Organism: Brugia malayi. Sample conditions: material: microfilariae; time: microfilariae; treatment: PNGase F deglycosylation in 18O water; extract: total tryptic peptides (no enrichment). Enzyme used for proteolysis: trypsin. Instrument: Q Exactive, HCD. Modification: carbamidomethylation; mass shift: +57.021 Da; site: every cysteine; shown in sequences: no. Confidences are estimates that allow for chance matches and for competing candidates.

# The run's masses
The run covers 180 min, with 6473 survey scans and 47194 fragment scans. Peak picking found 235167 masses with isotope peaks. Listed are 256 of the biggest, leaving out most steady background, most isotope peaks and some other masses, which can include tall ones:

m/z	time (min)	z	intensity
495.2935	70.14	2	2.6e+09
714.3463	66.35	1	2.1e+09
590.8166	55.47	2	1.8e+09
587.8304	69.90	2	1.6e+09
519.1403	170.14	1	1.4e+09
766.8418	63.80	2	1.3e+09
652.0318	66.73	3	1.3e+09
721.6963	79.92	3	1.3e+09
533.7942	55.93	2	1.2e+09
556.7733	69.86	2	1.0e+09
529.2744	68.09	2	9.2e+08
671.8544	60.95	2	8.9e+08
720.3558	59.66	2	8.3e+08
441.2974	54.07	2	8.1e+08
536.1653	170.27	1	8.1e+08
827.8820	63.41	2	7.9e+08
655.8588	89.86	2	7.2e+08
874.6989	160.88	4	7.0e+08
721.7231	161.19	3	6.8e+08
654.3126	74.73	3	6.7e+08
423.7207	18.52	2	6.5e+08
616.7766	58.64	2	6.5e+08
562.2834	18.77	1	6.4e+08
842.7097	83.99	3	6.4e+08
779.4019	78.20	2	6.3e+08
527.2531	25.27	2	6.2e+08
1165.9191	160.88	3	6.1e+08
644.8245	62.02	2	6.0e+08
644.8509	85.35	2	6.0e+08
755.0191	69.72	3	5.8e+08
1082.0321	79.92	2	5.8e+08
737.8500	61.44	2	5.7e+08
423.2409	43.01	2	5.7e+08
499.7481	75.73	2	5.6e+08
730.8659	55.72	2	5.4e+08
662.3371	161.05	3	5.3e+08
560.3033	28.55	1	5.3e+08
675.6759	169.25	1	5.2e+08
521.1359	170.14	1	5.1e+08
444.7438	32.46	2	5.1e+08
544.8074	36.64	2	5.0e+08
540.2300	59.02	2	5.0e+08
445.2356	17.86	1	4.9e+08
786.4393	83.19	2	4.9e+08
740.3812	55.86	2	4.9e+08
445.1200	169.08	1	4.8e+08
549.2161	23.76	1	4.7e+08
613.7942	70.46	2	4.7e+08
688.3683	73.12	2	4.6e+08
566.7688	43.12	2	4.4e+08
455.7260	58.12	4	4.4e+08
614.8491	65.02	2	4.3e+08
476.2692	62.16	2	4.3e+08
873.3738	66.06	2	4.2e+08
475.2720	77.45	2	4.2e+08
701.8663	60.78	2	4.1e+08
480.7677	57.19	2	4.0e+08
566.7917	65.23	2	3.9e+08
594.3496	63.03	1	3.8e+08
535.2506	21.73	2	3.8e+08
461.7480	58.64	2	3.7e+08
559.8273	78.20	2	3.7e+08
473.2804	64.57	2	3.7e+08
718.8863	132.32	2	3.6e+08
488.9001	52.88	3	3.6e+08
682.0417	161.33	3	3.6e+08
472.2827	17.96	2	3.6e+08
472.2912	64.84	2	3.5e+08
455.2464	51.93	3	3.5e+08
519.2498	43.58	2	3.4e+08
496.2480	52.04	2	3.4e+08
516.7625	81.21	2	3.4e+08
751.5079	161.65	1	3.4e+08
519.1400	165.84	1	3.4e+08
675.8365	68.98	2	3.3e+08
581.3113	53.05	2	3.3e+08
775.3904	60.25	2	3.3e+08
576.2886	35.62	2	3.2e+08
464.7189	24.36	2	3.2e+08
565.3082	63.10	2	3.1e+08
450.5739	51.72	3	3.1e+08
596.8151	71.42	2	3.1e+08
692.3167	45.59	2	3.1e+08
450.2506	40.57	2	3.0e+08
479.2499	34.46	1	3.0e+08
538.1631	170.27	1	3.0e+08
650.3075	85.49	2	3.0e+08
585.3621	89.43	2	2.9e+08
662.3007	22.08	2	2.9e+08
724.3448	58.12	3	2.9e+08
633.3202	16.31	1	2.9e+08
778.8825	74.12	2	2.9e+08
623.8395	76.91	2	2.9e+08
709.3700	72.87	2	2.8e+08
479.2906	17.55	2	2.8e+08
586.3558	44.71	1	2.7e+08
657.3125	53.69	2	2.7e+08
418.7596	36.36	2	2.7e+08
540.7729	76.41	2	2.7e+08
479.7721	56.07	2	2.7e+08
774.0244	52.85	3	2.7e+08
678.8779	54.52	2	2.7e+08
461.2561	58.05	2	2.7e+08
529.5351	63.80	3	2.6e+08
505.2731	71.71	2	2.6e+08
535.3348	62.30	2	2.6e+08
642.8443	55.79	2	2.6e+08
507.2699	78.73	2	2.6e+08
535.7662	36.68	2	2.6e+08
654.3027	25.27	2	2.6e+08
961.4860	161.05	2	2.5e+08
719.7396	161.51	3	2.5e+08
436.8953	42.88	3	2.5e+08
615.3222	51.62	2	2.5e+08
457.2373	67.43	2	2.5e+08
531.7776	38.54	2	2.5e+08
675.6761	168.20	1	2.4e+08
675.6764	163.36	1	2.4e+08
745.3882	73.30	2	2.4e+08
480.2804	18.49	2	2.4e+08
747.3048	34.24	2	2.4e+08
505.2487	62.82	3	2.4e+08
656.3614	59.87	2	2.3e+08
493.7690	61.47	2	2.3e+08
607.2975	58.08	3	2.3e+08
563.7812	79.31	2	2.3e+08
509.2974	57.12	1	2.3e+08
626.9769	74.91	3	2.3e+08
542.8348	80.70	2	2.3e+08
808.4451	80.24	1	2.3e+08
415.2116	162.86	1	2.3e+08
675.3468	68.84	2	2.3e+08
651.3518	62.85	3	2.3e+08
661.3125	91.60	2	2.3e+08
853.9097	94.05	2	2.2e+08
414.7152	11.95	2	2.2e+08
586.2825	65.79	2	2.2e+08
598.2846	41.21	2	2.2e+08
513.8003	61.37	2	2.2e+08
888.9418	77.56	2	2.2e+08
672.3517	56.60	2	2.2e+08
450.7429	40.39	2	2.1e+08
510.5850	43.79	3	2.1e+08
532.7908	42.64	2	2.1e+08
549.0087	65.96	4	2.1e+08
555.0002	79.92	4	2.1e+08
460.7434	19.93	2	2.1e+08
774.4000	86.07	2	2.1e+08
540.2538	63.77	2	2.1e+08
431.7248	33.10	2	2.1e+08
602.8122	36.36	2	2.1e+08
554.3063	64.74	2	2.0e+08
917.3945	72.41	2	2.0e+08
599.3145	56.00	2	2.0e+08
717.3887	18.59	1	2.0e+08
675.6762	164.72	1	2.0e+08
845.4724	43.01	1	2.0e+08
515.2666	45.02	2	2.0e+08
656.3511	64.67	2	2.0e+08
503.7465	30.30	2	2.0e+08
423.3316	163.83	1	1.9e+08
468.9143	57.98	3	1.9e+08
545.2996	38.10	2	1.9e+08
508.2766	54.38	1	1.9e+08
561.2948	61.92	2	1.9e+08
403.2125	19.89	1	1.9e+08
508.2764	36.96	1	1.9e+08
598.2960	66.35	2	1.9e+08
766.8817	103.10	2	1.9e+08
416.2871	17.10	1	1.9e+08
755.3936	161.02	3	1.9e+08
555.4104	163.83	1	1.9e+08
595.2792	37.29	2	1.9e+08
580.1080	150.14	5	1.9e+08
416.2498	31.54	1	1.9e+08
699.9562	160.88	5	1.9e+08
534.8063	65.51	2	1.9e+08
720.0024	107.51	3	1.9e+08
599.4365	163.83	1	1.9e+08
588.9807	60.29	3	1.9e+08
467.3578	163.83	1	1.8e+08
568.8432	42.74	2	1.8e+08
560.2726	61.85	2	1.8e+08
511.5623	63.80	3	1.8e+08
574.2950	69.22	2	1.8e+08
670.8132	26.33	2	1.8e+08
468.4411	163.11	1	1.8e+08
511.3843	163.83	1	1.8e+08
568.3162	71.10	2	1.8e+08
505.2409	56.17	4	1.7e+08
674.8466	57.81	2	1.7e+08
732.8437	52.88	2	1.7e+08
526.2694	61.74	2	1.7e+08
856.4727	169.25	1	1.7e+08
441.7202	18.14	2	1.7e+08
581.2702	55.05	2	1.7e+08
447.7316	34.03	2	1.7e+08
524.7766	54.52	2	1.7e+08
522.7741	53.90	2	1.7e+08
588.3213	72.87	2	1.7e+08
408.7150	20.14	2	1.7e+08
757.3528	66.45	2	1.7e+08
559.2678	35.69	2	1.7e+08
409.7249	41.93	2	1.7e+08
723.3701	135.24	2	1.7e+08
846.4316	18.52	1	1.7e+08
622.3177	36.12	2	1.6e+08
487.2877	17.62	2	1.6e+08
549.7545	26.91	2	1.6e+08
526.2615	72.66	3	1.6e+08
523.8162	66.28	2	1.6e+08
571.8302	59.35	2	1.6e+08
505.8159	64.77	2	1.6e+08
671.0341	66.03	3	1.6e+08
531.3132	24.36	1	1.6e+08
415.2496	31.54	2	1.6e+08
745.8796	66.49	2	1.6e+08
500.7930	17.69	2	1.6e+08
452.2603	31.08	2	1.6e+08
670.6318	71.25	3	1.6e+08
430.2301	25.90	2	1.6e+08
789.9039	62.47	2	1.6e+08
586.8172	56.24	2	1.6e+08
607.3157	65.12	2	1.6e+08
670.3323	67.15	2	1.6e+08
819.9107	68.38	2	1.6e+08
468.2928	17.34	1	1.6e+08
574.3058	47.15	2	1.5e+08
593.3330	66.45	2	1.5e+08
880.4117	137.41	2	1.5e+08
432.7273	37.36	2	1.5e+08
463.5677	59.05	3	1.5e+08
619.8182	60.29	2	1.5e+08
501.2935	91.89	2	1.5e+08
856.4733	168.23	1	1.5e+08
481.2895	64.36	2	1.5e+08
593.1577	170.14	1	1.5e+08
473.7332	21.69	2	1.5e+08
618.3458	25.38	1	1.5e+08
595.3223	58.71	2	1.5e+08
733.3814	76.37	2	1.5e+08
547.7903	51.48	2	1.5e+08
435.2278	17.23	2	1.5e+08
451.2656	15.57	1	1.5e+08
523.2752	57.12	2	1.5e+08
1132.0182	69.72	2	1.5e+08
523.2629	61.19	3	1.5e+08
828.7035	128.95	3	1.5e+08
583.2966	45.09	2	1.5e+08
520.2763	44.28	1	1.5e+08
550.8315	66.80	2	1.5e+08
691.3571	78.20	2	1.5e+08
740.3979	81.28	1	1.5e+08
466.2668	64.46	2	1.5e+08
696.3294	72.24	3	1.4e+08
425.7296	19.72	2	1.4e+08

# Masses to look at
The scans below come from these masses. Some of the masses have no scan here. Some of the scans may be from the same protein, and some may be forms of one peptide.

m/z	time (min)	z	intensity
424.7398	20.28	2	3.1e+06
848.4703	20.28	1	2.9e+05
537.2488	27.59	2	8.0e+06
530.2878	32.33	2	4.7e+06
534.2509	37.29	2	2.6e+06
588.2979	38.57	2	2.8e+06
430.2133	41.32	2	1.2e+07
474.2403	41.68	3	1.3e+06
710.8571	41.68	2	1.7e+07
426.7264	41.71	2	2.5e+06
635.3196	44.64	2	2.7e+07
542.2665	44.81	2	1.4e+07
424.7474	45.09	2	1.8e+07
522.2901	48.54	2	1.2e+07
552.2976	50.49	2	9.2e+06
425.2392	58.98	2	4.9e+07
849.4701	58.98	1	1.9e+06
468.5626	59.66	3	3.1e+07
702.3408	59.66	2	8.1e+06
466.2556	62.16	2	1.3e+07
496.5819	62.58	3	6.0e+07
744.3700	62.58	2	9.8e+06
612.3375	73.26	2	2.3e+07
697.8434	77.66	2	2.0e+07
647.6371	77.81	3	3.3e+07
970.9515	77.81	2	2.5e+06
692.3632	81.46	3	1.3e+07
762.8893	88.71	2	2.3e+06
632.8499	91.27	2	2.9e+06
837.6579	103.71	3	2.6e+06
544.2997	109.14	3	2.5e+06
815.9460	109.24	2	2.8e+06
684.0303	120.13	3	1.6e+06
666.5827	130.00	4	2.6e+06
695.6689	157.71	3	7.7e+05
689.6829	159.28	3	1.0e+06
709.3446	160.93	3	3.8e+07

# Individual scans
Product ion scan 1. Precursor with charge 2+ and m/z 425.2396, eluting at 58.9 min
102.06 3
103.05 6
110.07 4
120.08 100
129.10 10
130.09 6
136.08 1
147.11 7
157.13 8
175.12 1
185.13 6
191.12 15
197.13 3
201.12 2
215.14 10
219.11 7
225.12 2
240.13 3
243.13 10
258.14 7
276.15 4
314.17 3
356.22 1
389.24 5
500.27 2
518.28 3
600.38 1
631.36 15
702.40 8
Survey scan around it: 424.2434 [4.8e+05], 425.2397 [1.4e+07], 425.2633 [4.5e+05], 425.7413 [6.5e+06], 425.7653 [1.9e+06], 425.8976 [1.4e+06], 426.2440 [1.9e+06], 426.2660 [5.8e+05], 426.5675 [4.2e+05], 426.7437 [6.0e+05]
Plausible peptides:
  FALELEK (prob. 99%)
Ions assigned:
* 147.11 = y1
* 276.15 = y2
* 389.24 = y3
* 518.28 = y4
* 631.36 = y5
* 702.40 = y6
* 219.11 = b2
* 129.10 = y1-H2O
* 130.09 = y1-NH3
* 258.14 = y2-H2O
* 500.27 = y4-H2O
* 191.12 = a2
* 157.13 = internal AL-CO
* 185.13 = internal AL
* 215.14 = internal LE-CO
* 225.12 = internal LE-H2O
* 243.13 = internal LE
* 314.17 = internal ALE
* 356.22 = internal LEL
* 102.06 = imm(E)
* 120.08 = imm(F)

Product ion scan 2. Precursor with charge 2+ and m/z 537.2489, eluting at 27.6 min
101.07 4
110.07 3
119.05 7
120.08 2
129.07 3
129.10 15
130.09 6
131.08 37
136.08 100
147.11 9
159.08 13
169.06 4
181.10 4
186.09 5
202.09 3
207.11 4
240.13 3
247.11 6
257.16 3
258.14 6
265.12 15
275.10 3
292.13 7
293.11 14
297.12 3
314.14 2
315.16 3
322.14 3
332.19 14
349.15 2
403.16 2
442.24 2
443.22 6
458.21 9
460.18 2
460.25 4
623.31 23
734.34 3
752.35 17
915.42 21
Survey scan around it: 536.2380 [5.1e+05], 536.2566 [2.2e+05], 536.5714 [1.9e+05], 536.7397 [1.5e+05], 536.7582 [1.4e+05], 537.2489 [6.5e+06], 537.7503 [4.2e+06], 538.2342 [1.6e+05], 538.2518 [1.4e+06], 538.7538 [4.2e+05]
Plausible peptides:
  SAYEYQGQK (prob. 99%)
Ions assigned:
* 147.11 = y1
* 332.19 = y3
* 460.25 = y4
* 623.31 = y5
* 752.35 = y6
* 915.42 = y7
* 458.21 = y7(2+)
* 159.08 = b2
* 322.14 = b3
* 129.10 = y1-H2O
* 130.09 = y1-NH3
* 257.16 = y2-H2O
* 258.14 = y2-NH3
* 315.16 = y3-NH3
* 442.24 = y4-H2O
* 443.22 = y4-NH3
* 734.34 = y6-H2O
* 131.08 = a2
* 186.09 = internal QG
* 265.12 = internal YE-CO
* 275.10 = internal YE-H2O
* 292.13 = internal YQ
* 293.11 = internal YE
* 314.14 = internal QGQ
* 349.15 = internal YQG
* 101.07 = imm(Q)
* 136.08 = imm(Y)

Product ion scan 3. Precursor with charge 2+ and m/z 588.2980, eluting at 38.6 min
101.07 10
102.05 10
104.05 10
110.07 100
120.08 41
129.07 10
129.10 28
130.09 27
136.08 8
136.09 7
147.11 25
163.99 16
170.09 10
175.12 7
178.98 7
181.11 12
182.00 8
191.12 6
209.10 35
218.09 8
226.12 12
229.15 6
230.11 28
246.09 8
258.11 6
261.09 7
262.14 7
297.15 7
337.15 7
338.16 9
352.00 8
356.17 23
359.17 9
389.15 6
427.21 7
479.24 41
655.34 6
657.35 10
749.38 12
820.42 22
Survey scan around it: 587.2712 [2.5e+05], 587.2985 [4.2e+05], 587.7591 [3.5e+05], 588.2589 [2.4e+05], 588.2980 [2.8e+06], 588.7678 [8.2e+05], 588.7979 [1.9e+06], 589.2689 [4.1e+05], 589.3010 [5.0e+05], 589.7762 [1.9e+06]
Plausible peptides:
  FAHATMEQIK (prob. 90%)
Ions assigned:
* 147.11 = y1
* 749.38 = y6
* 820.42 = y7
* 479.24 = y8(2+)
* 356.17 = b3
* 427.21 = b4
* 129.10 = y1-H2O
* 130.09 = y1-NH3
* 338.16 = b3-H2O
* 191.12 = a2
* 181.11 = internal AH-CO
* 209.10 = internal AH
* 230.11 = internal EQ-CO
* 258.11 = internal EQ
* 261.09 = internal ME
* 389.15 = internal MEQ
* 101.07 = imm(Q)
* 102.05 = imm(E)
* 104.05 = imm(M)
* 110.07 = imm(H)
* 120.08 = imm(F)

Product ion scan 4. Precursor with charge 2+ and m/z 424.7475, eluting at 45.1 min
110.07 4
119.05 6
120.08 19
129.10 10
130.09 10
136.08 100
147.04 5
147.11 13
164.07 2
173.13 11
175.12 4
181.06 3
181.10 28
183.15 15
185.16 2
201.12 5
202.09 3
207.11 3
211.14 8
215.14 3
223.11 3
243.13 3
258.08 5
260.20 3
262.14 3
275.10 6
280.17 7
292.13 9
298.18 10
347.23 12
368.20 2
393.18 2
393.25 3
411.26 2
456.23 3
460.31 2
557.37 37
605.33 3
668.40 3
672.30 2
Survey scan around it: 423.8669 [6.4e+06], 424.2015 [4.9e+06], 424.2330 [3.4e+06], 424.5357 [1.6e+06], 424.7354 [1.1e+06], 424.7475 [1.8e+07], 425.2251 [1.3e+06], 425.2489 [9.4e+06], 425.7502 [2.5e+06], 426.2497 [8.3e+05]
Plausible peptides:
  YQPISLK (prob. 95%)
Ions assigned:
* 147.11 = y1
* 260.20 = y2
* 347.23 = y3
* 460.31 = y4
* 557.37 = y5
* 292.13 = b2
* 129.10 = y1-H2O
* 130.09 = y1-NH3
* 668.40 = y6-NH3
* 275.10 = b2-NH3
* 173.13 = internal IS-CO
* 183.15 = internal PI-CO
* 201.12 = internal IS
* 211.14 = internal PI
* 280.17 = internal PIS-H2O
* 298.18 = internal PIS
* 411.26 = internal PISL
* 136.08 = imm(Y)

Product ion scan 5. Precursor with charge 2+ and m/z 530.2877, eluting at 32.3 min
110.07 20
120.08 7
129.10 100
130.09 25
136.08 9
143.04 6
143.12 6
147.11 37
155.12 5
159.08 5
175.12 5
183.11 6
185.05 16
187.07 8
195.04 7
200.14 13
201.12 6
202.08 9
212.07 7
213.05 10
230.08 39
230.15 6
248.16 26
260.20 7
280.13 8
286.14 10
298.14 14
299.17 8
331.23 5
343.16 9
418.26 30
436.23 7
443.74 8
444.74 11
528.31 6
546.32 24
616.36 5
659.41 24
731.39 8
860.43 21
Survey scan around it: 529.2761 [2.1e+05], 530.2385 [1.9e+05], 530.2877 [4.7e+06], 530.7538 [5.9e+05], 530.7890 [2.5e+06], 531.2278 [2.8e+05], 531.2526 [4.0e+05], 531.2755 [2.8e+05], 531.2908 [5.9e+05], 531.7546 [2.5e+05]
Plausible peptides:
  AKEDAVDALK (prob. 99%)
Ions assigned:
* 147.11 = y1
* 260.20 = y2
* 331.23 = y3
* 616.36 = y6
* 731.39 = y7
* 860.43 = y8
* 200.14 = b2
* 129.10 = y1-H2O
* 130.09 = y1-NH3
* 183.11 = b2-NH3
* 286.14 = internal DAV

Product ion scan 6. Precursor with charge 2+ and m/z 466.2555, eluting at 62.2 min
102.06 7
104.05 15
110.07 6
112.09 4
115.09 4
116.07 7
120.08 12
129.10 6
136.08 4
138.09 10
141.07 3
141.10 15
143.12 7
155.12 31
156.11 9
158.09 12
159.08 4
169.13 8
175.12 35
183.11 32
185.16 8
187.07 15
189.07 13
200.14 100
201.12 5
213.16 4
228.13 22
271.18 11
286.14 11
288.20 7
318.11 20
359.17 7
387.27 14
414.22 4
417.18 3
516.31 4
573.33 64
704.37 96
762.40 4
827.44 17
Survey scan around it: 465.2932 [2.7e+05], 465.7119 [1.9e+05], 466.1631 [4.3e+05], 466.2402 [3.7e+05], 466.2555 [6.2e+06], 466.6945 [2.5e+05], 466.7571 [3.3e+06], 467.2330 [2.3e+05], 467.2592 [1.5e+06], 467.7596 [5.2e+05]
Plausible peptides:
  NLMGEVLR (prob. 99%)
Ions assigned:
* 175.12 = y1
* 288.20 = y2
* 387.27 = y3
* 516.31 = y4
* 573.33 = y5
* 704.37 = y6
* 228.13 = b2
* 359.17 = b3
* 158.09 = y1-NH3
* 271.18 = y2-NH3
* 200.14 = a2
* 159.08 = internal GE-CO
* 185.16 = internal VL-CO
* 187.07 = internal GE
* 189.07 = internal MG
* 213.16 = internal VL
* 286.14 = internal GEV
* 318.11 = internal MGE
* 417.18 = internal MGEV
* 102.06 = imm(E)
* 104.05 = imm(M)
* 112.09 = imm(R-NH3)

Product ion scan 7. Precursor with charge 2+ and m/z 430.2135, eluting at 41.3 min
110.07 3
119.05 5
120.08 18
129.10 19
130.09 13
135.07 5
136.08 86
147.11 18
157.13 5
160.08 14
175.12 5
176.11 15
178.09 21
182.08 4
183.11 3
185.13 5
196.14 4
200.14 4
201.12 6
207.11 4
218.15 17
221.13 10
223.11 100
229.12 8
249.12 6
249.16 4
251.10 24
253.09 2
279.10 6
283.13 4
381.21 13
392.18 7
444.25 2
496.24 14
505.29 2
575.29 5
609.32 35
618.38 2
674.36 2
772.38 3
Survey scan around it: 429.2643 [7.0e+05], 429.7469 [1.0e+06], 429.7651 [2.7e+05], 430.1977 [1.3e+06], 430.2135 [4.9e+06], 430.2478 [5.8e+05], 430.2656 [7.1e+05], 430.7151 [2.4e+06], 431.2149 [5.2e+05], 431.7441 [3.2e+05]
Plausible peptides:
  SYIDYAK (prob. 99%)
Ions assigned:
* 147.11 = y1
* 218.15 = y2
* 381.21 = y3
* 496.24 = y4
* 609.32 = y5
* 772.38 = y6
* 251.10 = b2
* 129.10 = y1-H2O
* 130.09 = y1-NH3
* 200.14 = y2-H2O
* 201.12 = y2-NH3
* 223.11 = a2
* 229.12 = internal ID
* 279.10 = internal DY
* 392.18 = internal YID
* 136.08 = imm(Y)

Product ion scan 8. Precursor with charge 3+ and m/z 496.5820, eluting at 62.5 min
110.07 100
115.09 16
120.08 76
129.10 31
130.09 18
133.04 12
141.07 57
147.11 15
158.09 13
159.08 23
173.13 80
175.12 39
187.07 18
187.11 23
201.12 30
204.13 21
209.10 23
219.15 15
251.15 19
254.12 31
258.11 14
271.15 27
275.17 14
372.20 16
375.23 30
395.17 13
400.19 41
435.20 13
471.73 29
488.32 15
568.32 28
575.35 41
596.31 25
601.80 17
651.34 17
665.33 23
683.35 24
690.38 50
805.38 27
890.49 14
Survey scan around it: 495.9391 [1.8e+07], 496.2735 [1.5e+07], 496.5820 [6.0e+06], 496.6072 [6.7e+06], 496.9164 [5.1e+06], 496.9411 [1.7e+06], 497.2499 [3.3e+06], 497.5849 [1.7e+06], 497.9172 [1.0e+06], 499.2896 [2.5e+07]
Plausible peptides:
  ADVFLHAADLCAGK (prob. 99%)
Ions assigned:
* 147.11 = y1
* 204.13 = y2
* 275.17 = y3
* 435.20 = y4
* 805.38 = y8
* 471.73 = y9(2+)
* 601.80 = y11(2+)
* 651.34 = y12(2+)
* 187.07 = b2
* 683.35 = b6
* 129.10 = y1-H2O
* 130.09 = y1-NH3
* 187.11 = y2-NH3
* 665.33 = b6-H2O
* 159.08 = a2
* 209.10 = internal HA
* 251.15 = internal LH
* 258.11 = internal AAD
* 395.17 = internal HAAD
* 110.07 = imm(H)
* 120.08 = imm(F)
* 133.04 = imm(C(cam))
Further peaks fit a co-eluting peptide: NREPVSLDSLSIR (3+, m/z 495.94): y1 175.12, b2 271.15, y3 375.23, b3 400.19, y4 488.32, y5 575.35, b5 596.31, y6 690.38, y8 890.49

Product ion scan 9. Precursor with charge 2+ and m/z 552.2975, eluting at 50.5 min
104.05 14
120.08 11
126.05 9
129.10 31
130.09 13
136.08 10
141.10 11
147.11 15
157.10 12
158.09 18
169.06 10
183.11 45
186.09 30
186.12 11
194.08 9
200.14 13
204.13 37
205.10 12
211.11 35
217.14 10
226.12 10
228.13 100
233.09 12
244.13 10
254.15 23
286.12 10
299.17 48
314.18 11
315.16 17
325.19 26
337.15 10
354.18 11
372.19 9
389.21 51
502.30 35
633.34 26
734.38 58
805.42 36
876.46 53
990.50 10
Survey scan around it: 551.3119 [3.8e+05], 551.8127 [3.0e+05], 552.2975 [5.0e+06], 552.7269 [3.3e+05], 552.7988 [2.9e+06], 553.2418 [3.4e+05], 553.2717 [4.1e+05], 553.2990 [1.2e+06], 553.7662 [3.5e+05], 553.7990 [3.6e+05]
Plausible peptides:
  LNAATMLGQGK (prob. 99%)
Ions assigned:
* 147.11 = y1
* 204.13 = y2
* 389.21 = y4
* 502.30 = y5
* 633.34 = y6
* 734.38 = y7
* 805.42 = y8
* 876.46 = y9
* 990.50 = y10
* 228.13 = b2
* 299.17 = b3
* 129.10 = y1-H2O
* 130.09 = y1-NH3
* 186.12 = y2-H2O
* 314.18 = y3-H2O
* 315.16 = y3-NH3
* 372.19 = y4-NH3
* 211.11 = b2-NH3
* 200.14 = a2
* 158.09 = internal NA-CO
* 186.09 = internal NA
* 205.10 = internal TM-CO
* 226.12 = internal AAT-H2O
* 233.09 = internal TM
* 244.13 = internal AAT
* 104.05 = imm(M)

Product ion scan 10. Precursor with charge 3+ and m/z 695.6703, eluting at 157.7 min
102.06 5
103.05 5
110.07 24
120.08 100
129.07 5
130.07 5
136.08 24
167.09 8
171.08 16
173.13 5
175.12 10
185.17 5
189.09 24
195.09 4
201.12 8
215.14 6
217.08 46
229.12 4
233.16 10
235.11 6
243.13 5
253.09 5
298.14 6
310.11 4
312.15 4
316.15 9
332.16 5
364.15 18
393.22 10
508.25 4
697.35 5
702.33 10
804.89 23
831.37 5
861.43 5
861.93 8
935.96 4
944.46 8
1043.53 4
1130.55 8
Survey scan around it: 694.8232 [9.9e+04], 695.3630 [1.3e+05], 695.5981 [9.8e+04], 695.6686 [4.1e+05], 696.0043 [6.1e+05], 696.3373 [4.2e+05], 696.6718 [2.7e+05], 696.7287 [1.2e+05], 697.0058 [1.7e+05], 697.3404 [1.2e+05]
Plausible peptides:
  TDFISEVYSVLEGHDFAR (prob. 99%)
Ions assigned:
* 175.12 = y1
* 393.22 = y3
* 508.25 = y4
* 702.33 = y6
* 831.37 = y7
* 944.46 = y8
* 1043.53 = y9
* 1130.55 = y10
* 804.89 = y14(2+)
* 861.43 = y15(2+)
* 217.08 = b2
* 364.15 = b3
* 189.09 = a2
* 167.09 = internal GH-CO
* 173.13 = internal IS-CO
* 195.09 = internal GH
* 201.12 = internal IS
* 215.14 = internal LE-CO
* 229.12 = internal EV
* 243.13 = internal LE
* 253.09 = internal HD
* 298.14 = internal SEV-H2O
* 310.11 = internal GHD
* 316.15 = internal SEV
* 102.06 = imm(E)
* 110.07 = imm(H)
* 120.08 = imm(F)
* 136.08 = imm(Y)
* 861.93 = y15(2+) iso1

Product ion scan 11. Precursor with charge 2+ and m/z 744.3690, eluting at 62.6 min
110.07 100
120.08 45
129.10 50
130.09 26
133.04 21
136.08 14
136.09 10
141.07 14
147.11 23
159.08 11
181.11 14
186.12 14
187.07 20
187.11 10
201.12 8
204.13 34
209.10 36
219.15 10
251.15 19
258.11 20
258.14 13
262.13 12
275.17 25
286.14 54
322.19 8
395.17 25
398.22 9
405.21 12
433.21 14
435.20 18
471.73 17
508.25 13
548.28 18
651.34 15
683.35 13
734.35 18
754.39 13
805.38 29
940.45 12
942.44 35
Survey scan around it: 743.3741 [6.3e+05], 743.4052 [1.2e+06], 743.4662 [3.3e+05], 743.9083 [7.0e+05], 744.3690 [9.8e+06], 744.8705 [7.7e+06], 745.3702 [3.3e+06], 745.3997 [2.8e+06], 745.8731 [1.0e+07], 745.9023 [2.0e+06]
Same neutral mass as scan 8, in a different charge state and at about the same time. The peaks in common include scan 8's b6, y1, y2, y3, y4, y8, y9(2+) and y12(2+).
Plausible peptides:
  ADVFLHAADLCAGK (prob. 99%)
Ions assigned:
* 147.11 = y1
* 204.13 = y2
* 275.17 = y3
* 435.20 = y4
* 548.28 = y5
* 734.35 = y7
* 805.38 = y8
* 942.44 = y9
* 471.73 = y9(2+)
* 651.34 = y12(2+)
* 187.07 = b2
* 286.14 = b3
* 433.21 = b4
* 683.35 = b6
* 754.39 = b7
* 940.45 = b9
* 129.10 = y1-H2O
* 130.09 = y1-NH3
* 186.12 = y2-H2O
* 187.11 = y2-NH3
* 159.08 = a2
* 258.14 = a3
* 405.21 = a4
* 181.11 = internal HA-CO
* 209.10 = internal HA
* 251.15 = internal LH
* 258.11 = internal AAD
* 322.19 = internal LHA
* 395.17 = internal HAAD
* 398.22 = internal FLH
* 110.07 = imm(H)
* 120.08 = imm(F)
* 133.04 = imm(C(cam))

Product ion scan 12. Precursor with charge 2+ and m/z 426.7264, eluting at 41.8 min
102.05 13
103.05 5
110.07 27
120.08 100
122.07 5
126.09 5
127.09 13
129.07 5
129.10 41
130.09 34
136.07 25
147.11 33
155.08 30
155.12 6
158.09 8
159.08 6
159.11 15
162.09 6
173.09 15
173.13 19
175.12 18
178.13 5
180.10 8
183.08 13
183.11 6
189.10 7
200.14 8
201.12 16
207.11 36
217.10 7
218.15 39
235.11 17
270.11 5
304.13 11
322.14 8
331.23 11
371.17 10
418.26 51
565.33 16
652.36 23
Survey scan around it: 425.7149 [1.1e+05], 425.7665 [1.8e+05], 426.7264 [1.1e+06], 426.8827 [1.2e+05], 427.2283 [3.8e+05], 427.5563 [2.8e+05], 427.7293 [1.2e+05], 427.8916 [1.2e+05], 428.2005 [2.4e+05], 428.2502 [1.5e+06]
Plausible peptides:
  EASFSLAK (prob. 98%)
Ions assigned:
* 147.11 = y1
* 218.15 = y2
* 331.23 = y3
* 418.26 = y4
* 565.33 = y5
* 652.36 = y6
* 129.10 = y1-H2O
* 130.09 = y1-NH3
* 200.14 = y2-H2O
* 201.12 = y2-NH3
* 183.08 = b2-H2O
* 270.11 = b3-H2O
* 102.05 = a1
* 173.09 = a2
* 159.08 = internal AS
* 207.11 = internal SF-CO
* 217.10 = internal SF-H2O
* 235.11 = internal SF
* 304.13 = internal SFS-H2O
* 322.14 = internal SFS
* 120.08 = imm(F)

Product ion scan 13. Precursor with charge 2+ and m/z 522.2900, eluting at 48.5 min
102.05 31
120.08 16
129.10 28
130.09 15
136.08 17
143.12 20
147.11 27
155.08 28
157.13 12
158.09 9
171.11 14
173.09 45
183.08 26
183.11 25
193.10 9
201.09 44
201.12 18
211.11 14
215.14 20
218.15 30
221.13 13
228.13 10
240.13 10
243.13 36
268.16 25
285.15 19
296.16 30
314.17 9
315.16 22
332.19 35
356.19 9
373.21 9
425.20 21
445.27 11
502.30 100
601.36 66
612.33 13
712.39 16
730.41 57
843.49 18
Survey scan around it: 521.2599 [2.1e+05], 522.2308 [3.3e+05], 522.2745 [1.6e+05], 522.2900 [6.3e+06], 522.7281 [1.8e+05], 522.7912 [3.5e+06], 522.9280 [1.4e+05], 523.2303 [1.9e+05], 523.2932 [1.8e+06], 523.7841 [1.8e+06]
Plausible peptides:
  EAIEVGLNAK (prob. 99%)
Ions assigned:
* 147.11 = y1
* 218.15 = y2
* 332.19 = y3
* 445.27 = y4
* 502.30 = y5
* 601.36 = y6
* 730.41 = y7
* 843.49 = y8
* 201.09 = b2
* 314.17 = b3
* 129.10 = y1-H2O
* 130.09 = y1-NH3
* 201.12 = y2-NH3
* 315.16 = y3-NH3
* 183.08 = b2-H2O
* 296.16 = b3-H2O
* 425.20 = b4-H2O
* 102.05 = a1
* 173.09 = a2
* 143.12 = internal GL-CO
* 171.11 = internal GL
* 215.14 = internal IE-CO
* 228.13 = internal LN
* 243.13 = internal IE
* 285.15 = internal GLN
* 356.19 = internal GLNA

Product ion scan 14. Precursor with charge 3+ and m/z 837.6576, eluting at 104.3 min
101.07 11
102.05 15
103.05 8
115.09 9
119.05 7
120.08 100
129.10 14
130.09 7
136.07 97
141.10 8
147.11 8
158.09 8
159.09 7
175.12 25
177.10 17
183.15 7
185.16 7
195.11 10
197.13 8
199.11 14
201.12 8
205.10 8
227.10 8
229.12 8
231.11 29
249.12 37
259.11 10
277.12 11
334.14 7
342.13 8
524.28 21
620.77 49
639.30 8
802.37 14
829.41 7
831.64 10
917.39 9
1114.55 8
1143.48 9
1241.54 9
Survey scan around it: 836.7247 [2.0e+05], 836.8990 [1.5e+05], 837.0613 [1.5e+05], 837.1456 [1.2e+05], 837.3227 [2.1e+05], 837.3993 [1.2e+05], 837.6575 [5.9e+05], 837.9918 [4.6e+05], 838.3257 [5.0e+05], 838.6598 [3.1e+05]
Plausible peptides: not identified

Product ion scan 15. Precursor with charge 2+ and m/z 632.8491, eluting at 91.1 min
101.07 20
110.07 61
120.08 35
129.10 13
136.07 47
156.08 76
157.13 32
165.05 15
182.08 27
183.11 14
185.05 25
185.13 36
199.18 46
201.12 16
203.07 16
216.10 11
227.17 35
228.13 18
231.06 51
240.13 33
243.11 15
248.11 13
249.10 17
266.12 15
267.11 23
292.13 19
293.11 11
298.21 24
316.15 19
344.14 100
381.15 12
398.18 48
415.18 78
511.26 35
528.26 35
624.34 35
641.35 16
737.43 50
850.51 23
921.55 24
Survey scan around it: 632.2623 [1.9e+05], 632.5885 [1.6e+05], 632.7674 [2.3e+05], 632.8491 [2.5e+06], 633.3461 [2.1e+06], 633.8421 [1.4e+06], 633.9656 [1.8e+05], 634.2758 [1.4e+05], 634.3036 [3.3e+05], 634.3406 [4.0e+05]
Plausible peptides:
  DDIAIILINQH (prob. 99%)
Ions assigned:
* 156.08 = y1
* 398.18 = y3
* 511.26 = y4
* 624.34 = y5
* 737.43 = y6
* 850.51 = y7
* 921.55 = y8
* 231.06 = b2
* 344.14 = b3
* 415.18 = b4
* 528.26 = b5
* 641.35 = b6
* 266.12 = y2-H2O
* 267.11 = y2-NH3
* 381.15 = y3-NH3
* 203.07 = a2
* 316.15 = a3
* 157.13 = internal IA-CO
* 185.13 = internal IA
* 199.18 = internal II-CO
* 227.17 = internal II
* 228.13 = internal IN
* 243.11 = internal NQ
* 298.21 = internal IAI
* 101.07 = imm(Q)
* 110.07 = imm(H)

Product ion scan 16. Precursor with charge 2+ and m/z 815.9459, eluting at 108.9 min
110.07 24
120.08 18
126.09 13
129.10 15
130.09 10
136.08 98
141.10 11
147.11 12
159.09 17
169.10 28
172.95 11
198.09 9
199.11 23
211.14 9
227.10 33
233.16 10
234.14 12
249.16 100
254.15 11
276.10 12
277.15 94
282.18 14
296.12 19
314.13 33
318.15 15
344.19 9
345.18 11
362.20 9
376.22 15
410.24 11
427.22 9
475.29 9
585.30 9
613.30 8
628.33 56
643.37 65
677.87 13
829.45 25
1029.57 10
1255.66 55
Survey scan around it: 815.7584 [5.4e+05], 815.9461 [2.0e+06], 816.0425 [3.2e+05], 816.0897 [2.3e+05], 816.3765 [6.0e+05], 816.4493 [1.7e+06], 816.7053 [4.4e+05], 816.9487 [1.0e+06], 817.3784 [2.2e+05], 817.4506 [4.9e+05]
Plausible peptides:
  IYVPESLWPALQSK (prob. 99%)
Ions assigned:
* 147.11 = y1
* 234.14 = y2
* 362.20 = y3
* 475.29 = y4
* 643.37 = y6
* 829.45 = y7
* 1029.57 = y9
* 1255.66 = y11
* 628.33 = y11(2+)
* 677.87 = y12(2+)
* 277.15 = b2
* 376.22 = b3
* 129.10 = y1-H2O
* 130.09 = y1-NH3
* 344.19 = y3-H2O
* 345.18 = y3-NH3
* 249.16 = a2
* 141.10 = internal PA-CO
* 169.10 = internal PA
* 199.11 = internal PE-CO
* 227.10 = internal PE
* 282.18 = internal PAL
* 296.12 = internal PES-H2O
* 314.13 = internal PES
* 410.24 = internal PALQ
* 427.22 = internal PESL
* 613.30 = internal PESLW
* 136.08 = imm(Y)
* 159.09 = imm(W)

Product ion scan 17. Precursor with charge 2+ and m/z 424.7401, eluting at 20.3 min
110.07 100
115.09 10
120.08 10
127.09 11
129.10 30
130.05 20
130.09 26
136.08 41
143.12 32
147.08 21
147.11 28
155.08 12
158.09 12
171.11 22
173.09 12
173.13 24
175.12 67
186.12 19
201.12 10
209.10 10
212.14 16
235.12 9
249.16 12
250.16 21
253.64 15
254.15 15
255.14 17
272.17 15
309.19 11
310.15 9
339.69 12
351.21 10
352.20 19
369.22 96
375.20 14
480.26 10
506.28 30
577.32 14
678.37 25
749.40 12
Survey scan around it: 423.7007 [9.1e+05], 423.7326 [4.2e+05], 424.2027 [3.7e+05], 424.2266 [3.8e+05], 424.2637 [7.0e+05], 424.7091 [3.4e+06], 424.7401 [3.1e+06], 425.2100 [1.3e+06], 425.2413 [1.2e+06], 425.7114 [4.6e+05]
Plausible peptides:
  VATAHPPR (prob. 99%)
Ions assigned:
* 175.12 = y1
* 272.17 = y2
* 369.22 = y3
* 506.28 = y4
* 253.64 = y4(2+)
* 678.37 = y6
* 339.69 = y6(2+)
* 749.40 = y7
* 375.20 = y7(2+)
* 171.11 = b2
* 480.26 = b5
* 158.09 = y1-NH3
* 255.14 = y2-NH3
* 351.21 = y3-H2O
* 352.20 = y3-NH3
* 254.15 = b3-H2O
* 143.12 = a2
* 155.08 = internal AT-H2O
* 173.09 = internal AT
* 209.10 = internal AH
* 235.12 = internal HP
* 310.15 = internal TAH
* 110.07 = imm(H)

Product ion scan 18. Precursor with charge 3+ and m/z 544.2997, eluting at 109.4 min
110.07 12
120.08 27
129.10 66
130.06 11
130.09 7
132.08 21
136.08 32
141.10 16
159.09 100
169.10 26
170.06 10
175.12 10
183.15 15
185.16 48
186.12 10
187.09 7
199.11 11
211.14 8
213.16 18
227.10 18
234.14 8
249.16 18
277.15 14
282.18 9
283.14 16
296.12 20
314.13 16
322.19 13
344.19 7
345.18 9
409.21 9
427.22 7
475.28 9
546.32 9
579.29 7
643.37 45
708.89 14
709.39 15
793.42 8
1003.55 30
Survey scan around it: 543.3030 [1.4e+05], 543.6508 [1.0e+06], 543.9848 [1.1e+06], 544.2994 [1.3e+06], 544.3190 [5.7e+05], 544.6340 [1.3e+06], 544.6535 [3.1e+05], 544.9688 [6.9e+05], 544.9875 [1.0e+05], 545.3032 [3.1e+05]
Same neutral mass as scan 16, at another charge. Shared peaks include scan 16's b2, y2, y4 and y6.
Plausible peptides:
  IYVPESLWPALQSK (prob. 90%)
Ions assigned:
* 234.14 = y2
* 475.28 = y4
* 546.32 = y5
* 643.37 = y6
* 322.19 = y6(2+)
* 277.15 = b2
* 129.10 = y1-H2O
* 130.09 = y1-NH3
* 344.19 = y3-H2O
* 345.18 = y3-NH3
* 249.16 = a2
* 282.18 = internal PAL
* 296.12 = internal PES-H2O
* 314.13 = internal PES
* 427.22 = internal PESL
* 136.08 = imm(Y)
* 159.09 = imm(W)

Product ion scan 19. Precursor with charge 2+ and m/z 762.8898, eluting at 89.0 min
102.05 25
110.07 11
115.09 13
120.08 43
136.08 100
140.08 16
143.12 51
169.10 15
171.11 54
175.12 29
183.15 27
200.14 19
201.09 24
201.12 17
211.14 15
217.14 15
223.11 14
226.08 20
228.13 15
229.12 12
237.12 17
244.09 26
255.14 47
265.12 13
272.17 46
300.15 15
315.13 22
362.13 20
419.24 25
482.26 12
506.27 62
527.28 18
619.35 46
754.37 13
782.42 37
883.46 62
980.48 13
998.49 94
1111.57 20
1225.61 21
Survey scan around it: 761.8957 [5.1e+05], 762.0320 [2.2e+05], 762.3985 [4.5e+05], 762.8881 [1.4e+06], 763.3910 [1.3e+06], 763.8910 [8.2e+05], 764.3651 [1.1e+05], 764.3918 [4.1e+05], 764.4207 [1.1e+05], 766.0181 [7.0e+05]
Plausible peptides:
  VAENLDTYISFPR (prob. 99%)
Ions assigned:
* 175.12 = y1
* 272.17 = y2
* 419.24 = y3
* 506.27 = y4
* 619.35 = y5
* 782.42 = y6
* 883.46 = y7
* 998.49 = y8
* 1111.57 = y9
* 1225.61 = y10
* 171.11 = b2
* 300.15 = b3
* 527.28 = b5
* 255.14 = y2-NH3
* 980.48 = y8-H2O
* 143.12 = a2
* 754.37 = p-NH3(2+)
* 200.14 = internal NL-CO
* 201.09 = internal AE
* 201.12 = internal IS
* 226.08 = internal EN-H2O
* 228.13 = internal NL
* 229.12 = internal LD
* 237.12 = internal TY-CO
* 244.09 = internal EN
* 265.12 = internal TY
* 315.13 = internal AEN
* 102.05 = imm(E)
* 120.08 = imm(F)
* 136.08 = imm(Y)

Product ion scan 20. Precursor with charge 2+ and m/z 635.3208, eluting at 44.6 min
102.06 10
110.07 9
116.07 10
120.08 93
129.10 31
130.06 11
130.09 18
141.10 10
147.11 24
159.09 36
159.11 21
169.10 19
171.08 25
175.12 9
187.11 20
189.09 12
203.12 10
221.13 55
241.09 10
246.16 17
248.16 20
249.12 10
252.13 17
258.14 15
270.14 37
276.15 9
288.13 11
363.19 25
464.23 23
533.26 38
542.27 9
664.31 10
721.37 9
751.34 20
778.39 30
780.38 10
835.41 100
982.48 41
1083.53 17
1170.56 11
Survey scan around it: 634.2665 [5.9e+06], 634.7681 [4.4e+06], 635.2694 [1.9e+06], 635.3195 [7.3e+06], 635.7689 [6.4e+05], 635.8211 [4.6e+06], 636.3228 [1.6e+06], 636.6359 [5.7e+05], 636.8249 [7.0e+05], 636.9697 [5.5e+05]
Plausible peptides:
  VSTFGGSGLTSEK (prob. 99%)
Ions assigned:
* 147.11 = y1
* 276.15 = y2
* 363.19 = y3
* 464.23 = y4
* 721.37 = y7
* 778.39 = y8
* 835.41 = y9
* 982.48 = y10
* 1083.53 = y11
* 542.27 = y11(2+)
* 1170.56 = y12
* 187.11 = b2
* 129.10 = y1-H2O
* 130.09 = y1-NH3
* 258.14 = y2-H2O
* 533.26 = y11-H2O(2+)
* 169.10 = b2-H2O
* 270.14 = b3-H2O
* 159.11 = a2
* 171.08 = internal ST-H2O
* 189.09 = internal ST
* 221.13 = internal TF-CO
* 249.12 = internal TF
* 102.06 = imm(E)
* 120.08 = imm(F)

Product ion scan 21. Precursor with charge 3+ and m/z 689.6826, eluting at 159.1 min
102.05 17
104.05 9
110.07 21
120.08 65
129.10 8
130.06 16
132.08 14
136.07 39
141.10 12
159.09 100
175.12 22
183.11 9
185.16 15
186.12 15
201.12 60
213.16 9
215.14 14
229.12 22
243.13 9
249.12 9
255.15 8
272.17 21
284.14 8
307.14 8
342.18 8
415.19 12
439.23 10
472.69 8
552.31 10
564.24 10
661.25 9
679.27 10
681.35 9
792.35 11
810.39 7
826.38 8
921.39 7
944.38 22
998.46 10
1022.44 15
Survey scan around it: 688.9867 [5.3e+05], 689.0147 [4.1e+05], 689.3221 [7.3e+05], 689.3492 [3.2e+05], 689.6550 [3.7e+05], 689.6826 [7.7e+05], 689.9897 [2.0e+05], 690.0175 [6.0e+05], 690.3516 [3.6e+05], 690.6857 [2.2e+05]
Plausible peptides:
  IENTLVYIVTELDEMER (prob. 90%)
Ions assigned:
* 175.12 = y1
* 564.24 = y4
* 679.27 = y5
* 792.35 = y6
* 921.39 = y7
* 1022.44 = y8
* 243.13 = b2
* 661.25 = y5-H2O
* 215.14 = a2
* 102.05 = imm(E)
* 104.05 = imm(M)
* 136.07 = imm(Y)

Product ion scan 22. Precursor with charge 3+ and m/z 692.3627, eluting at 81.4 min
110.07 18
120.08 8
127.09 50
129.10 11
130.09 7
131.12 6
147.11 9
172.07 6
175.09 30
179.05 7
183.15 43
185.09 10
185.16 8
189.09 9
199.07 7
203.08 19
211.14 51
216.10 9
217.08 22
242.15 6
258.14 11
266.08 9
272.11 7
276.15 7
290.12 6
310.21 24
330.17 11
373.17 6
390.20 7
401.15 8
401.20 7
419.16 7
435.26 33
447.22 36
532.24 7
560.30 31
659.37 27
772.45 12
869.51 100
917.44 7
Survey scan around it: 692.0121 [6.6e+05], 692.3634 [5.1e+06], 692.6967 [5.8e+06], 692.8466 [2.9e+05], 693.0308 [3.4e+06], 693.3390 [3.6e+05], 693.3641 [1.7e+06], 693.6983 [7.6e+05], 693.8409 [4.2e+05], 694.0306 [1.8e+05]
Plausible peptides:
  AMSEIASTTTNVPLVIGNEK (prob. 99%)
Ions assigned:
* 147.11 = y1
* 276.15 = y2
* 390.20 = y3
* 447.22 = y4
* 560.30 = y5
* 659.37 = y6
* 772.45 = y7
* 869.51 = y8
* 435.26 = y8(2+)
* 203.08 = b2
* 290.12 = b3
* 419.16 = b4
* 532.24 = b5
* 129.10 = y1-H2O
* 130.09 = y1-NH3
* 258.14 = y2-H2O
* 373.17 = y3-NH3
* 272.11 = b3-H2O
* 401.15 = b4-H2O
* 175.09 = a2
* 172.07 = internal GN
* 183.15 = internal PL-CO
* 189.09 = internal ST
* 199.07 = internal SE-H2O
* 211.14 = internal PL
* 216.10 = internal TN
* 217.08 = internal SE
* 310.21 = internal VPL
* 330.17 = internal SEI
* 401.20 = internal SEIA

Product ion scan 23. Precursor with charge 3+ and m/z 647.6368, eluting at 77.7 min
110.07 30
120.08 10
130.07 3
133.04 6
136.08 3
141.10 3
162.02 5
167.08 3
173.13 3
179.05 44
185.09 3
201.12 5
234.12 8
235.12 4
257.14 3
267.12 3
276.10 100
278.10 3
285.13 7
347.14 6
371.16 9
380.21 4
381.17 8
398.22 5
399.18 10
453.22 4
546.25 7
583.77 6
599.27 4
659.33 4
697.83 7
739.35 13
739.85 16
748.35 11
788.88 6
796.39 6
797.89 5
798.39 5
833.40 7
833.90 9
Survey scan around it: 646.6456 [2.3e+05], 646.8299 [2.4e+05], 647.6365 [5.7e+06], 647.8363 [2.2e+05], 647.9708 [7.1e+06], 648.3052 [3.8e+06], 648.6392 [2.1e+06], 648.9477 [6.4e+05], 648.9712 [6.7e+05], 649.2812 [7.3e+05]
Plausible peptides:
  NFHFIHPSADLDTVAPC (prob. 99%)
Ions assigned:
* 179.05 = y1
* 276.10 = y2
* 347.14 = y3
* 399.18 = b3
* 546.25 = b4
* 659.33 = b5
* 796.39 = b6
* 583.77 = b10(2+)
* 697.83 = b12(2+)
* 748.35 = b13(2+)
* 797.89 = b14(2+)
* 833.40 = b15(2+)
* 381.17 = b3-H2O
* 739.35 = b13-H2O(2+)
* 788.88 = b14-H2O(2+)
* 234.12 = a2
* 167.08 = internal PS-H2O
* 173.13 = internal TV-CO
* 185.09 = internal PS
* 201.12 = internal TV
* 235.12 = internal HP
* 257.14 = internal FH-CO
* 285.13 = internal FH
* 371.16 = internal PSAD
* 398.22 = internal HFI
* 599.27 = internal PSADLD
* 110.07 = imm(H)
* 120.08 = imm(F)
* 133.04 = imm(C(cam))
* 739.85 = b13-H2O(2+) iso1
* 798.39 = b14(2+) iso1
* 833.90 = b15(2+) iso1

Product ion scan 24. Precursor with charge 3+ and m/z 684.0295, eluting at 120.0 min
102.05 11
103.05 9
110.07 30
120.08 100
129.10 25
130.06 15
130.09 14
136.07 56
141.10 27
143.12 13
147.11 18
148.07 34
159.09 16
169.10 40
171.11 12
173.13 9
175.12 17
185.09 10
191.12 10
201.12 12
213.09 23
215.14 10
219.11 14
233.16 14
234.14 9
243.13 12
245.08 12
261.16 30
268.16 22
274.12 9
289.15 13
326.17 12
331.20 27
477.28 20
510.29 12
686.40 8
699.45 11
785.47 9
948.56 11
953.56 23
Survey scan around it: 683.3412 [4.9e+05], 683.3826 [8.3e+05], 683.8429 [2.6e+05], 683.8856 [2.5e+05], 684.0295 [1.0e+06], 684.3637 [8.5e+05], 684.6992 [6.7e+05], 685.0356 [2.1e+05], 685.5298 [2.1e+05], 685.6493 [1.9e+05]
Plausible peptides:
  FAVDEYTASIPAVLEIPSK (prob. 90%)
Ions assigned:
* 147.11 = y1
* 234.14 = y2
* 331.20 = y3
* 686.40 = y6
* 785.47 = y7
* 953.56 = y9
* 477.28 = y9(2+)
* 219.11 = b2
* 129.10 = y1-H2O
* 130.09 = y1-NH3
* 191.12 = a2
* 268.16 = internal PAV
* 510.29 = internal PAVLE
* 102.05 = imm(E)
* 120.08 = imm(F)
* 136.07 = imm(Y)

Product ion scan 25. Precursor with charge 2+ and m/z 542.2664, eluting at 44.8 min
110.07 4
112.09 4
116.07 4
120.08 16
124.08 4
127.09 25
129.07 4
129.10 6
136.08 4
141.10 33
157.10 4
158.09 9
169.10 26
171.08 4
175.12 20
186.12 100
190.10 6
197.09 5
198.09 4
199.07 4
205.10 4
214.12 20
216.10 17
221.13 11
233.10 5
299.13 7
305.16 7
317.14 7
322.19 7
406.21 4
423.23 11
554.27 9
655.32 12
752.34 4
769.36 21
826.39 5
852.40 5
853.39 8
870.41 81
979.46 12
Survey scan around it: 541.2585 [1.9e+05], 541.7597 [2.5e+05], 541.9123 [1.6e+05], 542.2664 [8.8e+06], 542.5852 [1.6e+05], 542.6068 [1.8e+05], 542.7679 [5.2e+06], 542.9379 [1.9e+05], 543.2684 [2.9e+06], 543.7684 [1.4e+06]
Plausible peptides:
  NVTNTMTFR (prob. 99%)
Ions assigned:
* 175.12 = y1
* 322.19 = y2
* 423.23 = y3
* 554.27 = y4
* 655.32 = y5
* 769.36 = y6
* 870.41 = y7
* 214.12 = b2
* 158.09 = y1-NH3
* 305.16 = y2-NH3
* 406.21 = y3-NH3
* 752.34 = y6-NH3
* 852.40 = y7-H2O
* 853.39 = y7-NH3
* 197.09 = b2-NH3
* 186.12 = a2
* 198.09 = internal TN-H2O
* 205.10 = internal TM-CO
* 216.10 = internal TN
* 233.10 = internal TM
* 299.13 = internal TNT-H2O
* 317.14 = internal TNT
* 112.09 = imm(R-NH3)
* 120.08 = imm(F)

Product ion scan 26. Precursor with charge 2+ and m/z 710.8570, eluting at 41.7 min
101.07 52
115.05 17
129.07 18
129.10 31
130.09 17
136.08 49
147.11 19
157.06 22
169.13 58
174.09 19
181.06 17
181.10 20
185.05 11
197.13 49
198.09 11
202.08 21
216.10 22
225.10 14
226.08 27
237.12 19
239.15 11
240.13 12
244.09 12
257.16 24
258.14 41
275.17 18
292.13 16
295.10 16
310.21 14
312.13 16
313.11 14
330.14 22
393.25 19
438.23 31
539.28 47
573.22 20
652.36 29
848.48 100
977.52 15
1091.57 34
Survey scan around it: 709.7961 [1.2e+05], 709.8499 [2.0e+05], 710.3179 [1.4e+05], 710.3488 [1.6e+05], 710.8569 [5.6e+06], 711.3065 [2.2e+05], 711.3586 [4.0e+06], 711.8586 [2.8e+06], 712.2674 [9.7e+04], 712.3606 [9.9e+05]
Plausible peptides:
  NSQNEPVLTYQK (prob. 99%)
Ions assigned:
* 147.11 = y1
* 275.17 = y2
* 438.23 = y3
* 539.28 = y4
* 652.36 = y5
* 848.48 = y7
* 977.52 = y8
* 1091.57 = y9
* 202.08 = b2
* 330.14 = b3
* 573.22 = b5
* 129.10 = y1-H2O
* 130.09 = y1-NH3
* 257.16 = y2-H2O
* 258.14 = y2-NH3
* 185.05 = b2-NH3
* 312.13 = b3-H2O
* 313.11 = b3-NH3
* 174.09 = a2
* 169.13 = internal PV-CO
* 197.13 = internal PV
* 198.09 = internal SQ-H2O
* 216.10 = internal SQ
* 226.08 = internal NE-H2O
* 244.09 = internal NE
* 292.13 = internal YQ
* 310.21 = internal PVL
* 101.07 = imm(Q)
* 136.08 = imm(Y)

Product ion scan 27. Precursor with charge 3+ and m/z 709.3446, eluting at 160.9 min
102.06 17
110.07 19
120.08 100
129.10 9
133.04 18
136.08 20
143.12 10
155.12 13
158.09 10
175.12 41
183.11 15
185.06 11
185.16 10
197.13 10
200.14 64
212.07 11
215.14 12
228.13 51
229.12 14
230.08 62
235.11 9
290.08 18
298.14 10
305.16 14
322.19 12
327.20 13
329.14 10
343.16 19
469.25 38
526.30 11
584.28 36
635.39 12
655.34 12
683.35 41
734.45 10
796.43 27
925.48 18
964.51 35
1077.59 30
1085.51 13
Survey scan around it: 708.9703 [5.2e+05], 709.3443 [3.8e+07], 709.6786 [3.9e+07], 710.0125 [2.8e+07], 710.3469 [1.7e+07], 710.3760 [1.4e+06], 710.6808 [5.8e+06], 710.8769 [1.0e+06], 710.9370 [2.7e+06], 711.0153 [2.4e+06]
Plausible peptides:
  NIVQAEIDSACELVDFFR (prob. 99%)
Ions assigned:
* 175.12 = y1
* 322.19 = y2
* 469.25 = y3
* 584.28 = y4
* 683.35 = y5
* 796.43 = y6
* 925.48 = y7
* 1085.51 = y8
* 228.13 = b2
* 327.20 = b3
* 526.30 = b5
* 655.34 = b6
* 158.09 = y1-NH3
* 305.16 = y2-NH3
* 200.14 = a2
* 229.12 = internal ID
* 290.08 = internal CE
* 329.14 = internal QAE
* 102.06 = imm(E)
* 120.08 = imm(F)
* 133.04 = imm(C(cam))

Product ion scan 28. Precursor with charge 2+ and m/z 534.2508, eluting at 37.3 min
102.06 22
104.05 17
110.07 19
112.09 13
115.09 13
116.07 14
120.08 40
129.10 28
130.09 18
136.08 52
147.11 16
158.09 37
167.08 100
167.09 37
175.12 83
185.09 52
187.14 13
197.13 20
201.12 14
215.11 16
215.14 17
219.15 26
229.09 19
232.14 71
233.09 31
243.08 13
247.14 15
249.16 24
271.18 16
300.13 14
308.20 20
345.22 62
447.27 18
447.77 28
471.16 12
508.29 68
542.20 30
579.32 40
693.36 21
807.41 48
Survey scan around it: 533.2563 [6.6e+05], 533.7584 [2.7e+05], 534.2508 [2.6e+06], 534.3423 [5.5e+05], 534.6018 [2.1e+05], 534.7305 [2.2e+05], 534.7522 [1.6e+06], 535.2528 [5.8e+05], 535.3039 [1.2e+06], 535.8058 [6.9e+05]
Plausible peptides:
  EMNNAYIGR (prob. 99%)
Ions assigned:
* 175.12 = y1
* 232.14 = y2
* 345.22 = y3
* 508.29 = y4
* 579.32 = y5
* 693.36 = y6
* 807.41 = y7
* 158.09 = y1-NH3
* 215.11 = y2-NH3
* 243.08 = b2-H2O
* 471.16 = b4-H2O
* 542.20 = b5-H2O
* 102.06 = a1
* 233.09 = a2
* 229.09 = internal NN
* 300.13 = internal NNA
* 104.05 = imm(M)
* 112.09 = imm(R-NH3)
* 136.08 = imm(Y)

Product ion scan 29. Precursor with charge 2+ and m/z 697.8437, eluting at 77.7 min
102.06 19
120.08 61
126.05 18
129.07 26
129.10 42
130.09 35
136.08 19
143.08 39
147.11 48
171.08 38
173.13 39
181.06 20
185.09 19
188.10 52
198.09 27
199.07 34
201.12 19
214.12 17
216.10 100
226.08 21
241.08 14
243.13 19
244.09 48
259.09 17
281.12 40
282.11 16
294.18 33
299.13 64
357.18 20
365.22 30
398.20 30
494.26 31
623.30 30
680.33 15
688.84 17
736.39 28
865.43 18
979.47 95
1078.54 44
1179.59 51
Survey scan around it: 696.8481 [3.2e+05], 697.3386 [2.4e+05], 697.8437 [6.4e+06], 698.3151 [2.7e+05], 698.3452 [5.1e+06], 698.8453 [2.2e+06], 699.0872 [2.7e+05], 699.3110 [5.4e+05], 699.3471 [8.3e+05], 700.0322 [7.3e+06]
Plausible peptides:
  NTTVNEIEEAFK (prob. 99%)
Ions assigned:
* 147.11 = y1
* 294.18 = y2
* 365.22 = y3
* 494.26 = y4
* 623.30 = y5
* 736.39 = y6
* 865.43 = y7
* 979.47 = y8
* 1078.54 = y9
* 1179.59 = y10
* 216.10 = b2
* 129.10 = y1-H2O
* 130.09 = y1-NH3
* 198.09 = b2-H2O
* 199.07 = b2-NH3
* 299.13 = b3-H2O
* 398.20 = b4-H2O
* 188.10 = a2
* 688.84 = p-H2O(2+)
* 173.13 = internal TV-CO
* 201.12 = internal TV
* 214.12 = internal VN
* 226.08 = internal NE-H2O
* 241.08 = internal EE-H2O
* 243.13 = internal EI
* 244.09 = internal NE
* 259.09 = internal EE
* 357.18 = internal NEI
* 102.06 = imm(E)
* 120.08 = imm(F)

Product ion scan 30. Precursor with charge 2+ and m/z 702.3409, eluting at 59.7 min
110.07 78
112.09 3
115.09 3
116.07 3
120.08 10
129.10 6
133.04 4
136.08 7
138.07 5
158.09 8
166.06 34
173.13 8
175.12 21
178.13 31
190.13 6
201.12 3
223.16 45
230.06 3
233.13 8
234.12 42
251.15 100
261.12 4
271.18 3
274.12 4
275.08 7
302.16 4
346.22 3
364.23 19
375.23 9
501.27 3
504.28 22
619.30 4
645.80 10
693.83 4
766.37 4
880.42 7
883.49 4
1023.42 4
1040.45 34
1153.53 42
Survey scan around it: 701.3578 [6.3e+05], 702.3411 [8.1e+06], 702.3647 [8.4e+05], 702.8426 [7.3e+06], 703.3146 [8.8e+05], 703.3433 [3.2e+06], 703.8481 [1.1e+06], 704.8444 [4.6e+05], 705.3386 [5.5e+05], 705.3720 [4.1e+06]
Plausible peptides:
  LHICNFDESLR (prob. 99%)
Ions assigned:
* 175.12 = y1
* 375.23 = y3
* 504.28 = y4
* 619.30 = y5
* 766.37 = y6
* 880.42 = y7
* 1040.45 = y8
* 1153.53 = y9
* 645.80 = y10(2+)
* 251.15 = b2
* 364.23 = b3
* 158.09 = y1-NH3
* 271.18 = y2-NH3
* 1023.42 = y8-NH3
* 346.22 = b3-H2O
* 223.16 = a2
* 693.83 = p-NH3(2+)
* 173.13 = internal SL-CO
* 201.12 = internal SL
* 274.12 = internal IC
* 275.08 = internal CN
* 110.07 = imm(H)
* 112.09 = imm(R-NH3)
* 120.08 = imm(F)
* 133.04 = imm(C(cam))

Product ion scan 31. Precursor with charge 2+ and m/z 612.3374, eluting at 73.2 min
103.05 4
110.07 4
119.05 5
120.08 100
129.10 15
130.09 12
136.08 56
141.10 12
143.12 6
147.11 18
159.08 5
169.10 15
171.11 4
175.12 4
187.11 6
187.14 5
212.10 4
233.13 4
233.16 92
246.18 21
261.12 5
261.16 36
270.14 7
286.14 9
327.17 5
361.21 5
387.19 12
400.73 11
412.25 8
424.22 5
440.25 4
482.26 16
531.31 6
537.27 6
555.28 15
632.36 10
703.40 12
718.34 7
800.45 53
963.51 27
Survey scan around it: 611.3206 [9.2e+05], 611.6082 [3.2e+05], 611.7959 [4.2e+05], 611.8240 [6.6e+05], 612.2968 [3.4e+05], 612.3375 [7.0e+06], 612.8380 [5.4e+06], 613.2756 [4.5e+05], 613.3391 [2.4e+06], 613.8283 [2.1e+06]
Plausible peptides: not identified

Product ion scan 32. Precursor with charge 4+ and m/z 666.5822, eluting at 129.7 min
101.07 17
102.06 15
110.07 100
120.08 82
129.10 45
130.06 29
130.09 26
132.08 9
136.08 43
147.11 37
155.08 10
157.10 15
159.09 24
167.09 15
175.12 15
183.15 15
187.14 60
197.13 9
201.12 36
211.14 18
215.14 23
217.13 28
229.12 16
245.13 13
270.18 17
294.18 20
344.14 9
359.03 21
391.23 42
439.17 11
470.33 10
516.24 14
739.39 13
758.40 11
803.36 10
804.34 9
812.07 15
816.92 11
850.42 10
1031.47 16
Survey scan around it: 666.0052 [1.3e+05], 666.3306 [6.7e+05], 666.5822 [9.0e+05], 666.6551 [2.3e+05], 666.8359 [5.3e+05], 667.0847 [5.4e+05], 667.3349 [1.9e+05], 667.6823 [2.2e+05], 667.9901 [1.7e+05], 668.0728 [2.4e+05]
Plausible peptides: unknown

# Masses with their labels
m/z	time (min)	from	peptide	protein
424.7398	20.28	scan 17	VATAHPPR	Bm10912, isoform f (A0A1I9G4T4)
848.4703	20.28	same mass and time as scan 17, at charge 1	VATAHPPR	Bm10912, isoform f (A0A1I9G4T4)
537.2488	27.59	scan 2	SAYEYQGQK	Bma-alh-6
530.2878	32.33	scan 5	AKEDAVDALK	Bm10912, isoform f (A0A1I9G4T4)
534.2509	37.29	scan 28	EMNNAYIGR	Bm10912, isoform f (A0A1I9G4T4)
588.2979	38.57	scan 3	FAHATMEQIK	Bma-alh-6
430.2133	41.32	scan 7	SYIDYAK	Bma-alh-6
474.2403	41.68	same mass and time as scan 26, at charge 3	NSQNEPVLTYQK	Bma-alh-6
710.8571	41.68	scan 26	NSQNEPVLTYQK	Bma-alh-6
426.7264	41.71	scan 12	EASFSLAK	bma-vha-14
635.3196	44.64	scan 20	VSTFGGSGLTSEK	Bma-alh-6
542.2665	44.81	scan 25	NVTNTMTFR	Bma-alh-6
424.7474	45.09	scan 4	YQPISLK	Bma-alh-6
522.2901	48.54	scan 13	EAIEVGLNAK	Bma-alh-6
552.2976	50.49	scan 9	LNAATMLGQGK	Bma-alh-6
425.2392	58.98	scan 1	FALELEK	Bma-alh-6
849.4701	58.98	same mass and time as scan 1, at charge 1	FALELEK	Bma-alh-6
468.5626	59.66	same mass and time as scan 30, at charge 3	LHICNFDESLR	Bm10912, isoform f (A0A1I9G4T4)
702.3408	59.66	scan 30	LHICNFDESLR	Bm10912, isoform f (A0A1I9G4T4)
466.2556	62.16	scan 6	NLMGEVLR	bma-vha-14
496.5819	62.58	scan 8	ADVFLHAADLCAGK	Bma-alh-6
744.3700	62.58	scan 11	ADVFLHAADLCAGK	Bma-alh-6
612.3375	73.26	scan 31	no label	-
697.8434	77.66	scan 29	NTTVNEIEEAFK	bma-vha-9
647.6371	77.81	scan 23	NFHFIHPSADLDTVAPC	Bma-alh-6
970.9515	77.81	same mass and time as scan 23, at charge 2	NFHFIHPSADLDTVAPC	Bma-alh-6
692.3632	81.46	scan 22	AMSEIASTTTNVPLVIGNEK	Bma-alh-6
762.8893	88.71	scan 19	VAENLDTYISFPR	Bma-alh-6
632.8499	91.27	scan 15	DDIAIILINQH	bma-vha-9
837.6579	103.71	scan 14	no label	-
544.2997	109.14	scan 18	IYVPESLWPALQSK	Bma-alh-6
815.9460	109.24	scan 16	IYVPESLWPALQSK	Bma-alh-6
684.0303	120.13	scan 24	FAVDEYTASIPAVLEIPSK	bma-vha-9
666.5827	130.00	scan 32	no label	-
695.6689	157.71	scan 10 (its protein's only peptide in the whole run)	TDFISEVYSVLEGHDFAR	Bma-ufd-2 (rests on one peptide)
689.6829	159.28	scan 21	IENTLVYIVTELDEMER	bma-vha-14
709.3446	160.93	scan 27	NIVQAEIDSACELVDFFR	Bma-alh-6

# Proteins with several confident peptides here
- Scans 1, 2, 3, 4, 7, 8, 9, 11, 13, 16, 18, 19, 20, 22, 23, 25, 26 and 27: 16 peptides of Multifunctional fusion protein (Bma-alh-6, A0A0J9Y7J2). These scans cover residues 22-34, 38-49, 60-79, 101-120, 132-145, 150-178, 183-205, 305-317, 326-342, 346-354, 361-374 and 408-414 of its 570 residues.
- Scans 5, 17, 28 and 30: 4 peptides of Bm10912, isoform f (Bm10912, A0A1I9G4T4). These scans cover residues 488-498, 531-549 and 554-561 of its 640 residues.
- Scans 6, 12 and 21: 3 peptides of BMA-VHA-14 (bma-vha-14, A0A0K0IZD9). These scans cover residues 58-73 and 182-198 of its 251 residues.
- Scans 15, 24 and 29: 3 peptides of V-type proton ATPase subunit F (bma-vha-9, A0A1I9G267). These scans cover residues 45-56, 62-72 and 79-97 of its 122 residues.